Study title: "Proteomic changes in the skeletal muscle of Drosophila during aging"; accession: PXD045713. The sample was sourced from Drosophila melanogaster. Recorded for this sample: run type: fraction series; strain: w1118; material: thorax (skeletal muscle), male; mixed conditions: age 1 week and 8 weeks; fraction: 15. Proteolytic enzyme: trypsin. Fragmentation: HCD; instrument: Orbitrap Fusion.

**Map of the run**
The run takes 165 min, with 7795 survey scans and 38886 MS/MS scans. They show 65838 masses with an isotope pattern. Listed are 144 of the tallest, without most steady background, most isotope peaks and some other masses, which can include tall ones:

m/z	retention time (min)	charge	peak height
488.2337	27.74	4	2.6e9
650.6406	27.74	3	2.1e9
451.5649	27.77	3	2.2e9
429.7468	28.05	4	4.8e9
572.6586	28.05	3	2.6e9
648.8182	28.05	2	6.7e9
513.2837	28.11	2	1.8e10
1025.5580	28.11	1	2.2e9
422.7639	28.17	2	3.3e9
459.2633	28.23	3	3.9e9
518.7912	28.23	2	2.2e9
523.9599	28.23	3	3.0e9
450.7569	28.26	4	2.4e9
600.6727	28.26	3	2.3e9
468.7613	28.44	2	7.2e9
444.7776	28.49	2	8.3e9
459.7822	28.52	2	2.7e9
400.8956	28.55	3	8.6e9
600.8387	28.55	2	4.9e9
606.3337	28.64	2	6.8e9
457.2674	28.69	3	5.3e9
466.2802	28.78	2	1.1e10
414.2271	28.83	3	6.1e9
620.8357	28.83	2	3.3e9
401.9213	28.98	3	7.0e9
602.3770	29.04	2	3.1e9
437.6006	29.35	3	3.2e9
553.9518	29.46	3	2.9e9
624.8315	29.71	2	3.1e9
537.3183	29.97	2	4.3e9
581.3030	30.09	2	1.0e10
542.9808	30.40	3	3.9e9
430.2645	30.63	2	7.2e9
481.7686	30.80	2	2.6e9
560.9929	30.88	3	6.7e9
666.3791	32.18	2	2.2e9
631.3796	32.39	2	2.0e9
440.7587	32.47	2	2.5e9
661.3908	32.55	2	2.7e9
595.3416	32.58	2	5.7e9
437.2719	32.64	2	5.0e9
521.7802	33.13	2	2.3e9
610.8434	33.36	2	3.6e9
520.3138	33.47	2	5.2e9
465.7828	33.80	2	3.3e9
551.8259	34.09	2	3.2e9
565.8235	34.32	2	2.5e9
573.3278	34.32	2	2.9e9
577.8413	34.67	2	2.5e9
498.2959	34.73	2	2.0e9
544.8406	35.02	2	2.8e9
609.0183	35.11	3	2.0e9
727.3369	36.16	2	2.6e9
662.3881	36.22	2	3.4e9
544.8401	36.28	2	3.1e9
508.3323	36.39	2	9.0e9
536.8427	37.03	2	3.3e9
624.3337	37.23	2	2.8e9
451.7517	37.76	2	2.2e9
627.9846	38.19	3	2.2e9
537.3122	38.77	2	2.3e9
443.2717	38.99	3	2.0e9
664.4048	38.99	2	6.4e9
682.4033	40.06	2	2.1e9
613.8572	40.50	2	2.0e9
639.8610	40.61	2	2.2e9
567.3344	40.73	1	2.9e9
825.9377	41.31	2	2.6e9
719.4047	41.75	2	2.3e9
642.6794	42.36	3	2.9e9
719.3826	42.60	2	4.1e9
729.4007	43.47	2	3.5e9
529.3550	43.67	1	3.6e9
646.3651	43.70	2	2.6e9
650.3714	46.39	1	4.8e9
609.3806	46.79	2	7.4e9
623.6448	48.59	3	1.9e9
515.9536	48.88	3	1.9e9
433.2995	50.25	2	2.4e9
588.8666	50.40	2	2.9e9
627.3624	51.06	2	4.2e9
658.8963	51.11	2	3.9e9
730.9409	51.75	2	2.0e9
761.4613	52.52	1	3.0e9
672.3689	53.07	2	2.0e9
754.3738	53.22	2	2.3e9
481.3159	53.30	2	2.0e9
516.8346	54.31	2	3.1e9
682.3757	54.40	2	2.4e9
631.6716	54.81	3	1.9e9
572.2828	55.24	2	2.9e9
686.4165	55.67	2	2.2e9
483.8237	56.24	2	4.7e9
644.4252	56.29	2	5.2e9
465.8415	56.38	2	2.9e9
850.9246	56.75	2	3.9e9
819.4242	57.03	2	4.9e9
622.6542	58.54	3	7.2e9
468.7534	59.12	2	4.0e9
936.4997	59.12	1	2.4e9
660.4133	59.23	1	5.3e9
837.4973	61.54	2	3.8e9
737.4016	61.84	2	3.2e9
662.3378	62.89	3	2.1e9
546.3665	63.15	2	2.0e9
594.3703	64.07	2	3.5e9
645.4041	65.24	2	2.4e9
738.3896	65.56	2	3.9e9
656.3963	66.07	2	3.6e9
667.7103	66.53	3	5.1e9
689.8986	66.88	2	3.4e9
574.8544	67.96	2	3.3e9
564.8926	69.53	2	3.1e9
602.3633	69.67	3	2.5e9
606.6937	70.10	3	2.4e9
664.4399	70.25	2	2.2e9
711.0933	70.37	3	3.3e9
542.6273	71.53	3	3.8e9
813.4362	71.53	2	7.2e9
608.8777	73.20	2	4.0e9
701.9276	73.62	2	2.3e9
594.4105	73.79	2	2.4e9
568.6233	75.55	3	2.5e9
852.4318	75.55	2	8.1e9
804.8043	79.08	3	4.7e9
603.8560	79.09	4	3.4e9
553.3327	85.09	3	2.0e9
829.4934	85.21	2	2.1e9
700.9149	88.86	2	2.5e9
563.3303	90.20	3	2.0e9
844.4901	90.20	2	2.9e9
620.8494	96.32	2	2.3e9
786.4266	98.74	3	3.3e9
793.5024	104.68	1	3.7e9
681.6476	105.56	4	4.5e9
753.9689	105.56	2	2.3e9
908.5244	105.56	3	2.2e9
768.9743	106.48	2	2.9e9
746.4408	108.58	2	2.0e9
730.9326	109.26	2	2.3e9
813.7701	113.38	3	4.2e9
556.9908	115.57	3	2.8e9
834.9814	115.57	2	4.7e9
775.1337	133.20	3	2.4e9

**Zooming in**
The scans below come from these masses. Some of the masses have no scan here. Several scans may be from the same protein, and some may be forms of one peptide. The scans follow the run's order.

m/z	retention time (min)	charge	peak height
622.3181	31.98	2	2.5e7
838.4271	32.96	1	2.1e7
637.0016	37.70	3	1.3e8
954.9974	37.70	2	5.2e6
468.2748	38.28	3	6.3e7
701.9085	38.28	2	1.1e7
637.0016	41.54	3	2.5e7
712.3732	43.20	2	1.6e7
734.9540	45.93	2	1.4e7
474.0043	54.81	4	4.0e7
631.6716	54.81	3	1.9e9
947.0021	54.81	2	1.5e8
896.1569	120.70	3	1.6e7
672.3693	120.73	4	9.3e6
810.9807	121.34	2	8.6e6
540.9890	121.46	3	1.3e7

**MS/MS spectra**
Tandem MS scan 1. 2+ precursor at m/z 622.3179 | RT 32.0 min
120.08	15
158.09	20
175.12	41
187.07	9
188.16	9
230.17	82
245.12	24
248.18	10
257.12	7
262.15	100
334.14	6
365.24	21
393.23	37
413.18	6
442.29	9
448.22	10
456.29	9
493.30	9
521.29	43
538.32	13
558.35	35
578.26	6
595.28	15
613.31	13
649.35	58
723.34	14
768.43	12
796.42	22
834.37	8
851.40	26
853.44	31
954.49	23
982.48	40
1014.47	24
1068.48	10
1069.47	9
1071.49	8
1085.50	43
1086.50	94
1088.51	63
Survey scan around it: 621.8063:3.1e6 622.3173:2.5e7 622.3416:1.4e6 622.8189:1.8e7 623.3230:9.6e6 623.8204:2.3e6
Fragment assignments: y1 +R 175.12; y2 +S 262.15; y4 +GE 448.22; y5 +F 595.28; y6 +Q 723.34; y7 +Q 851.40; b1 +[+229.1629]-Y 393.23; b2 +Q 521.29; b3 +Q 649.35; b4 +F 796.42; b5 +G 853.44; b6 +E 982.48; y1-NH3 158.09; y2-NH3 245.12; y5-NH3 578.26; y7-NH3 834.37; a1 365.24; a2 493.30; a4 768.43; a6 954.49; precursor-H2O(2+) 613.31; int. GE 187.07; int. QQ 257.12; int. FGE 334.14; imm F 120.08; whole tag 230.17
Peptide: [+229.1629]-YQQFGESR 0.99

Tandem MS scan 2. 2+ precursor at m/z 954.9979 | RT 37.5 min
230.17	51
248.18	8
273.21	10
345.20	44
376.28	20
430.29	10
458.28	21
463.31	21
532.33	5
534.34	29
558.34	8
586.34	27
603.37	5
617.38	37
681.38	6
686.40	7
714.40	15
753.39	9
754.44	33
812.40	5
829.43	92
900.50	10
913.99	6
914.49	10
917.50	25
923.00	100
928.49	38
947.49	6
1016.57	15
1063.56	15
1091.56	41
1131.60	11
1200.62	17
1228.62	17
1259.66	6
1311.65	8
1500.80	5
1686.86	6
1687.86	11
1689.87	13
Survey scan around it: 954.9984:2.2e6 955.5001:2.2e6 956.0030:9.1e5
Fragment assignments: y1 +K[+229.1629] 376.28; y2 +S 463.31; y3 +A 534.34; y4 +M[+15.9949] 681.38; b1 +[+229.1629]-D 345.20; b2 +L 458.28; b3 +Q 586.34; b4 +Q 714.40; b5 +D 829.43; b6 +V 928.49; b7 +Y 1091.56; b8 +H 1228.62; y4-CH4SO 617.38; y5-CH4SO 754.44; y6-CH4SO 917.50; y7-CH4SO 1016.57; y8-CH4SO 1131.60; y9-CH4SO 1259.66; y11-CH4SO 1500.80; b5-NH3 812.40; b9-CH4SO 1311.65; a2 430.29; a3 558.34; a4 686.40; a6 900.50; a7 1063.56; a8 1200.62; precursor-CH4SO(2+) 923.00; whole tag 230.17
Peptide: [+229.1629]-DLQQDVYHM[+15.9949]ASK[+229.1629] 0.99

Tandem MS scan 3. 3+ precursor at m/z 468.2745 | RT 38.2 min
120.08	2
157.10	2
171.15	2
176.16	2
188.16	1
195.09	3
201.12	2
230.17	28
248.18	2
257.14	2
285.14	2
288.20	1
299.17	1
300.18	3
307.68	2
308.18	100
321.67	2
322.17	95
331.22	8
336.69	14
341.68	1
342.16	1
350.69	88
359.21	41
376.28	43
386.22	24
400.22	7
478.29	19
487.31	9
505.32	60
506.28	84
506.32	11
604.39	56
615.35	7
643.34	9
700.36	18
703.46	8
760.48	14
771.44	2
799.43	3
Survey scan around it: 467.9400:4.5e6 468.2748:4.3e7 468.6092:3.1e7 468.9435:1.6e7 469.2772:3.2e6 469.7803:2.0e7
Fragment assignments: y1 +K[+229.1629] 376.28; y2 +E 505.32; y3 +V 604.39; y4 +V 703.46; y5 +G 760.48; b1 +[+229.1629]-E 359.21; b2 +F 506.28; b3 +H 643.34; b3(2+) 322.17; b4 +G 700.36; b4(2+) 350.69; b5 +V 799.43; b5(2+) 400.22; y2-H2O 487.31; b4-H2O(2+) 341.68; a1 331.22; a2 478.29; a3 615.35; a5 771.44; int. GV 157.10; int. HG 195.09; int. FH-CO 257.14; int. FH 285.14; int. FHG 342.16; imm F 120.08; whole tag 230.17
Peptide: [+229.1629]-EFHGVVEK[+229.1629] 0.99

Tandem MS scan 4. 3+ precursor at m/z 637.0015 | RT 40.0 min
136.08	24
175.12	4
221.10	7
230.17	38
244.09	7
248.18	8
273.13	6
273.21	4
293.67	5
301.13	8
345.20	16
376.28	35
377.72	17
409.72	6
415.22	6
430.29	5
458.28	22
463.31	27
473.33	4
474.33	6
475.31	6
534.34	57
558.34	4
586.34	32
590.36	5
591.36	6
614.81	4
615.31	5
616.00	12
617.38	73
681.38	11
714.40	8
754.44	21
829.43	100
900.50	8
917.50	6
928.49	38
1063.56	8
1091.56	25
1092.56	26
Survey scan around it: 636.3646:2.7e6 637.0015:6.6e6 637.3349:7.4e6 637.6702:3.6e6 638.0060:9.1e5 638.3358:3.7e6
Same neutral mass as scan 2, in a different charge state, but 3 min later. Shared peaks include scan 2's b4, b5, b6, b7, y1, y2, y3 and y4.
Fragment assignments: y1 +K[+229.1629] 376.28; y2 +S 463.31; y3 +A 534.34; y4 +M[+15.9949] 681.38; y5(2+) +H 409.72; b1 +[+229.1629]-D 345.20; b2 +L 458.28; b3 +Q 586.34; b4 +Q 714.40; b5 +D 829.43; b6 +V 928.49; b7 +Y 1091.56; b8(2+) +H 614.81; y4-CH4SO 617.38; y5-CH4SO 754.44; y5-CH4SO(2+) 377.72; y6-CH4SO 917.50; a2 430.29; a3 558.34; a6 900.50; a7 1063.56; int. QD 244.09; int. YH-CO 273.13; int. YH 301.13; imm Y 136.08; whole tag 230.17; b8(2+) 13C 615.31; b7 13C 1092.56
Peptide: [+229.1629]-DLQQDVYHM[+15.9949]ASK[+229.1629] 0.99

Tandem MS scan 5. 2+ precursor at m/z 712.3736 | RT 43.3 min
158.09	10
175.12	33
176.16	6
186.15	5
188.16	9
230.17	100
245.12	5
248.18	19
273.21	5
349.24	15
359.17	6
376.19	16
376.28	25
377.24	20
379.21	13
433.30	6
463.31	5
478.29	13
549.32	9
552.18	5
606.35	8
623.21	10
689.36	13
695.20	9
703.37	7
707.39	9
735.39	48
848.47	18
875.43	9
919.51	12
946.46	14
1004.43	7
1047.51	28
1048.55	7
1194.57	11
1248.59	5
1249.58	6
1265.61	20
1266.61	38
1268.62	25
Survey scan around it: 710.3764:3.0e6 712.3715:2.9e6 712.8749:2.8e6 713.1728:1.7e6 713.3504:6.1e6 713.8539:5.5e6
Fragment assignments: y1 +R 175.12; y3 +NS 376.19; y6 +IAE 689.36; y8 +GE 875.43; y9 +A 946.46; y10 +T 1047.51; b1 +[+229.1629]-F 377.24; b2 +T 478.29; b3 +A 549.32; b4 +G 606.35; b5 +E 735.39; b6 +I 848.47; b7 +A 919.51; b8 +E 1048.55; y1-NH3 158.09; y2-NH3 245.12; y3-NH3 359.17; a1 349.24; a5 707.39; precursor-H2O(2+) 703.37; whole tag 230.17
Peptide: [+229.1629]-FTAGEIAENSR 0.99

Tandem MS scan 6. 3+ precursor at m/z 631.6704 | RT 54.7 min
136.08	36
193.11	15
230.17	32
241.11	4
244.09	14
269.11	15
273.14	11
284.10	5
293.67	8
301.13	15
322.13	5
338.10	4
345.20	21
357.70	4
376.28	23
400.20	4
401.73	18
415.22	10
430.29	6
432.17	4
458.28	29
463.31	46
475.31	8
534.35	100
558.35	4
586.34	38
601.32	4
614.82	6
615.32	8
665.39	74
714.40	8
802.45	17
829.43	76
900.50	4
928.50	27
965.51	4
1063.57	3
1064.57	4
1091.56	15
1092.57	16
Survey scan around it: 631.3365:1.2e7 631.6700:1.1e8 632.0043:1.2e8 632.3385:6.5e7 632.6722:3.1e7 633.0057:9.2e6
Compared with scan 2, the neutral mass is about 15.99 Da lighter. Shared peaks include scan 2's b3, b4, b5, b6, b7, y1, y2 and y3. Shifted by that mass: scan 2's y4 to 665.39.
Fragment assignments: y1 +K[+229.1629] 376.28; y2 +S 463.31; y3 +A 534.35; y4 +M 665.39; y5 +H 802.45; y5(2+) 401.73; y6 +Y 965.51; y7 +V 1064.57; b1 +[+229.1629]-D 345.20; b2 +L 458.28; b3 +Q 586.34; b4 +Q 714.40; b5 +D 829.43; b6 +V 928.50; b7 +Y 1091.56; b8(2+) +H 614.82; a2 430.29; a3 558.35; a6 900.50; a7 1063.57; int. HM-CO 241.11; int. QD 244.09; int. HM 269.11; int. YH-CO 273.14; int. YH 301.13; int. VYH 400.20; int. YHM 432.17; imm Y 136.08; whole tag 230.17; b8(2+) 13C 615.32; b7 13C 1092.57
Peptide: [+229.1629]-DLQQDVYHMASK[+229.1629] 0.99

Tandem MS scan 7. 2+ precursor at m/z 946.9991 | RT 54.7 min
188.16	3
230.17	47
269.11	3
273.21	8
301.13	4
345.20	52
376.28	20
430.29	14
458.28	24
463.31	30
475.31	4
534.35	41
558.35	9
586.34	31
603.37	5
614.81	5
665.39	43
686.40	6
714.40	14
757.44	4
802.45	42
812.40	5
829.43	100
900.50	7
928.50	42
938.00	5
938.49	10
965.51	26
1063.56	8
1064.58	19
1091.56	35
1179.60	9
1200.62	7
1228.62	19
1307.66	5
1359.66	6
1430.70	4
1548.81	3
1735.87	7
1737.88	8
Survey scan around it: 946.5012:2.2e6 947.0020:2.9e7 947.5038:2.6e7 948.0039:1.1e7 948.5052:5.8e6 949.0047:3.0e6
Same neutral mass as scan 6, at another charge and at about the same time. Shared peaks include that scan's b8(2+), y1, y2, y3, y4, y5, y6 and y7.
Fragment assignments: y1 +K[+229.1629] 376.28; y2 +S 463.31; y3 +A 534.35; y4 +M 665.39; y5 +H 802.45; y6 +Y 965.51; y7 +V 1064.58; y8 +D 1179.60; y9 +Q 1307.66; y11 +LQ 1548.81; b1 +[+229.1629]-D 345.20; b2 +L 458.28; b3 +Q 586.34; b4 +Q 714.40; b5 +D 829.43; b6 +V 928.50; b7 +Y 1091.56; b8 +H 1228.62; b8(2+) 614.81; b9 +M 1359.66; b10 +A 1430.70; b5-NH3 812.40; a2 430.29; a3 558.35; a4 686.40; a6 900.50; a7 1063.56; a8 1200.62; precursor-H2O(2+) 938.00; precursor-NH3(2+) 938.49; int. HM 269.11; int. YH 301.13; whole tag 230.17
Peptide: [+229.1629]-DLQQDVYHMASK[+229.1629] 0.99

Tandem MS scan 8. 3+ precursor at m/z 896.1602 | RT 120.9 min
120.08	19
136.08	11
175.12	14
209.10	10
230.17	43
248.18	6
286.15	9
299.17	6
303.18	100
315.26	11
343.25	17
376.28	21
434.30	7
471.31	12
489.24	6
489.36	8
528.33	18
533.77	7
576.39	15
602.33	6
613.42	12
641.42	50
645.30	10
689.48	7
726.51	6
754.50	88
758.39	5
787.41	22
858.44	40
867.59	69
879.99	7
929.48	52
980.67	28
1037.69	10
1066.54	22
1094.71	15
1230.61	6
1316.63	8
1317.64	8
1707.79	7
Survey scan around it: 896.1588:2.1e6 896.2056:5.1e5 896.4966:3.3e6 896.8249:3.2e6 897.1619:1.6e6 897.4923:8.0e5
Fragment assignments: y1 +R 175.12; y2 +Q 303.18; y4 +AD 489.24; y5 +I 602.33; y7 +GQ 787.41; y8 +A 858.44; y9 +A 929.48; y10 +H 1066.54; y10(2+) 533.77; y12 +SY 1316.63; b1 +[+229.1629]-I 343.25; b2 +Q 471.31; b3 +G 528.33; b4 +L 641.42; b5 +L 754.50; b6 +I 867.59; b7 +I 980.67; b8 +G 1037.69; b9 +G 1094.71; y2-NH3 286.15; a1 315.26; a4 613.42; a5 726.51; int. HA 209.10; int. QGL 299.17; imm F 120.08; imm Y 136.08; whole tag 230.17; y12 13C 1317.64
Peptide: [+229.1629]-IQGLLIIGGFESYHAAGQIADQR 0.99

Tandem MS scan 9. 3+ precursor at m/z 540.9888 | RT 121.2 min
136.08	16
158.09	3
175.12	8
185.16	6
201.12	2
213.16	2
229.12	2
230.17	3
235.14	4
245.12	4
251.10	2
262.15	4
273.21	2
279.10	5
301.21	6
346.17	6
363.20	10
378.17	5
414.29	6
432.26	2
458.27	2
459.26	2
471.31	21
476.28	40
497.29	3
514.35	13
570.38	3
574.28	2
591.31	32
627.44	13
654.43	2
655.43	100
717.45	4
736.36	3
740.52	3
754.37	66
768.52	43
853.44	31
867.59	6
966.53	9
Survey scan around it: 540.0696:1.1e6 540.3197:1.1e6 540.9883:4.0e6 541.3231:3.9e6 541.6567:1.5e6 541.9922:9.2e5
Fragment assignments: y1 +R 175.12; y2 +S 262.15; y3 +T 363.20; y4 +I 476.28; y5 +D 591.31; y6 +Y 754.37; y7 +V 853.44; y8 +L 966.53; b1 +[+229.1629]-A 301.21; b2 +L 414.29; b3 +G 471.31; b5 +AI 655.43; b6 +L 768.52; b7 +V 867.59; y1-NH3 158.09; y2-NH3 245.12; y3-NH3 346.17; y4-H2O 458.27; y4-NH3 459.26; y5-NH3 574.28; y6-H2O 736.36; a1 273.21; a5 627.44; a6 740.52; int. LV-CO 185.16; int. DI-CO 201.12; int. LV 213.16; int. DI 229.12; int. YD-CO 251.10; int. YD 279.10; int. VYD 378.17; imm Y 136.08; whole tag 230.17
Peptide: [+229.1629]-ALGAILVYDITSR 0.99

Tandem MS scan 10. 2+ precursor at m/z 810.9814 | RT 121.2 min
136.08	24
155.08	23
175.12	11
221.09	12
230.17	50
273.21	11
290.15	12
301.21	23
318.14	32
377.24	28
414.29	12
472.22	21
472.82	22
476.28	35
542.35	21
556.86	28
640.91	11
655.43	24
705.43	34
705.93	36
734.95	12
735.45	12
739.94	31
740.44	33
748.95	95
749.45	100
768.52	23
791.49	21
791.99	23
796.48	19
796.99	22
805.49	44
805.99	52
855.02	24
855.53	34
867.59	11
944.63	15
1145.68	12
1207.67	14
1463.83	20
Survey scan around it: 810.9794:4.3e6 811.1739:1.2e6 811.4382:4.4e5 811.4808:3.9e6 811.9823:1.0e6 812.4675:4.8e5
The same neutral mass as scan 9, at another charge and at about the same time. The peaks in common include that scan's b1, b2, b5, b6, b7, y1 and y4.
Fragment assignments: y1 +R 175.12; y4 +ITS 476.28; y11 1207.67; b1 +[+229.1629]-A 301.21; b2 +L 414.29; b4 +GA 542.35; b5 +I 655.43; b6 +L 768.52; b7 +V 867.59; b9 +YD 1145.68; a1 273.21; imm Y 136.08; whole tag 230.17
Peptide: [+229.1629]-ALGAILVYDITSR 0.99

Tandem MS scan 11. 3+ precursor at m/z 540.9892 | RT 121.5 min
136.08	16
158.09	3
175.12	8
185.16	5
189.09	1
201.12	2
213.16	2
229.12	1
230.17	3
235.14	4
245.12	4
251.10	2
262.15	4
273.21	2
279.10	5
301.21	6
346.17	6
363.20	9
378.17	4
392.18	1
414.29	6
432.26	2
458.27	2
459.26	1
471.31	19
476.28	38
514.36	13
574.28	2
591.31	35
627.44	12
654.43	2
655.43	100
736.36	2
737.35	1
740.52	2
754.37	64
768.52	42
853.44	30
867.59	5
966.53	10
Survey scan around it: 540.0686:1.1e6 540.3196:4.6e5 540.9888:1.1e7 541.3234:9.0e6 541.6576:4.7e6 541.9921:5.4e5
The same precursor as scan 9 and at about the same time. The peaks in common include scan 9's y1, y2, y3, y4, y5, y6, y7 and y8.
Fragment assignments: y1 +R 175.12; y2 +S 262.15; y3 +T 363.20; y4 +I 476.28; y5 +D 591.31; y6 +Y 754.37; y7 +V 853.44; y8 +L 966.53; b1 +[+229.1629]-A 301.21; b2 +L 414.29; b3 +G 471.31; b5 +AI 655.43; b6 +L 768.52; b7 +V 867.59; y1-NH3 158.09; y2-NH3 245.12; y3-NH3 346.17; y4-H2O 458.27; y4-NH3 459.26; y5-NH3 574.28; y6-H2O 736.36; y6-NH3 737.35; a1 273.21; a5 627.44; a6 740.52; int. LV-CO 185.16; int. TS 189.09; int. DI-CO 201.12; int. LV 213.16; int. DI 229.12; int. YD-CO 251.10; int. YD 279.10; int. VYD 378.17; int. YDI 392.18; imm Y 136.08; whole tag 230.17
Peptide: [+229.1629]-ALGAILVYDITSR 0.99

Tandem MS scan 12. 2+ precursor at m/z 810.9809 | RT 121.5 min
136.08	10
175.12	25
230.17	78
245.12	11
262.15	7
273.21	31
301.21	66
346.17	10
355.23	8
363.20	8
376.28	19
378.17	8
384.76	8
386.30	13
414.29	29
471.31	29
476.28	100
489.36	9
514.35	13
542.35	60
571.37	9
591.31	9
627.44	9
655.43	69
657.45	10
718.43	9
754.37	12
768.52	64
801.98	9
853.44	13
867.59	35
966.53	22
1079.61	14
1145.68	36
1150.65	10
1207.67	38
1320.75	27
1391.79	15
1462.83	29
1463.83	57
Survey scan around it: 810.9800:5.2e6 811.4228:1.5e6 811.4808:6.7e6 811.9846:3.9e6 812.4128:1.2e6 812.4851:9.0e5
Same precursor as scan 10 and at about the same time. The peaks in common include that scan's b4, b5, b6, b7, b9, y1, y4 and y11.
Fragment assignments: y1 +R 175.12; y2 +S 262.15; y3 +T 363.20; y4 +I 476.28; y5 +D 591.31; y6 +Y 754.37; y7 +V 853.44; y8 +L 966.53; y9 +I 1079.61; y10 +A 1150.65; y11 +G 1207.67; y12 +L 1320.75; b1 +[+229.1629]-A 301.21; b2 +L 414.29; b3 +G 471.31; b4 +A 542.35; b5 +I 655.43; b6 +L 768.52; b7 +V 867.59; b9 +YD 1145.68; y2-NH3 245.12; y3-NH3 346.17; a1 273.21; a2 386.30; a4 514.35; a5 627.44; precursor-H2O(2+) 801.98; int. LGAI 355.23; int. VYD 378.17; imm Y 136.08; whole tag 230.17
Peptide: [+229.1629]-ALGAILVYDITSR 0.99

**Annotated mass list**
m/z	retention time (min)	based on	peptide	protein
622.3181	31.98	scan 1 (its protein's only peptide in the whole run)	[+229.1629]-YQQFGESR	grass (rests on one peptide)
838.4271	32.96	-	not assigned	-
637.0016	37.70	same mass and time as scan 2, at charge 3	[+229.1629]-DLQQDVYHM[+15.9949]ASK[+229.1629]	Pfk
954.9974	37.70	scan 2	[+229.1629]-DLQQDVYHM[+15.9949]ASK[+229.1629]	Pfk
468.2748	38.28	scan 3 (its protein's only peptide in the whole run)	[+229.1629]-EFHGVVEK[+229.1629]	Syx13 (rests on one peptide)
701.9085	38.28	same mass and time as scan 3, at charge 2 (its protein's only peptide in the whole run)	[+229.1629]-EFHGVVEK[+229.1629]	Syx13 (rests on one peptide)
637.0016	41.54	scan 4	[+229.1629]-DLQQDVYHM[+15.9949]ASK[+229.1629]	Pfk
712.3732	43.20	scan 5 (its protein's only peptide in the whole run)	[+229.1629]-FTAGEIAENSR	Atg16 (rests on one peptide)
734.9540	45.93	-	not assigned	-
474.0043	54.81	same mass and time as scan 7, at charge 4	[+229.1629]-DLQQDVYHMASK[+229.1629]	Pfk
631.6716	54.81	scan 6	[+229.1629]-DLQQDVYHMASK[+229.1629]	Pfk
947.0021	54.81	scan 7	[+229.1629]-DLQQDVYHMASK[+229.1629]	Pfk
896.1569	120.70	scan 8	[+229.1629]-IQGLLIIGGFESYHAAGQIADQR	Pfk
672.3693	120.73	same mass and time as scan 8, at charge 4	[+229.1629]-IQGLLIIGGFESYHAAGQIADQR	Pfk
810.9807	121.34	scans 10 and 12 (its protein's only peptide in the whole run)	[+229.1629]-ALGAILVYDITSR	Rab18 (rests on one peptide)
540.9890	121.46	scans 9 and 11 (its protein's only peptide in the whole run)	[+229.1629]-ALGAILVYDITSR	Rab18 (rests on one peptide)

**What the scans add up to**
- Scans 2, 4, 6, 7 and 8: 2 peptides of ATP-dependent 6-phosphofructokinase (Pfk, P52034). These scans cover residues 499-521 and 613-624 of its 788 residues.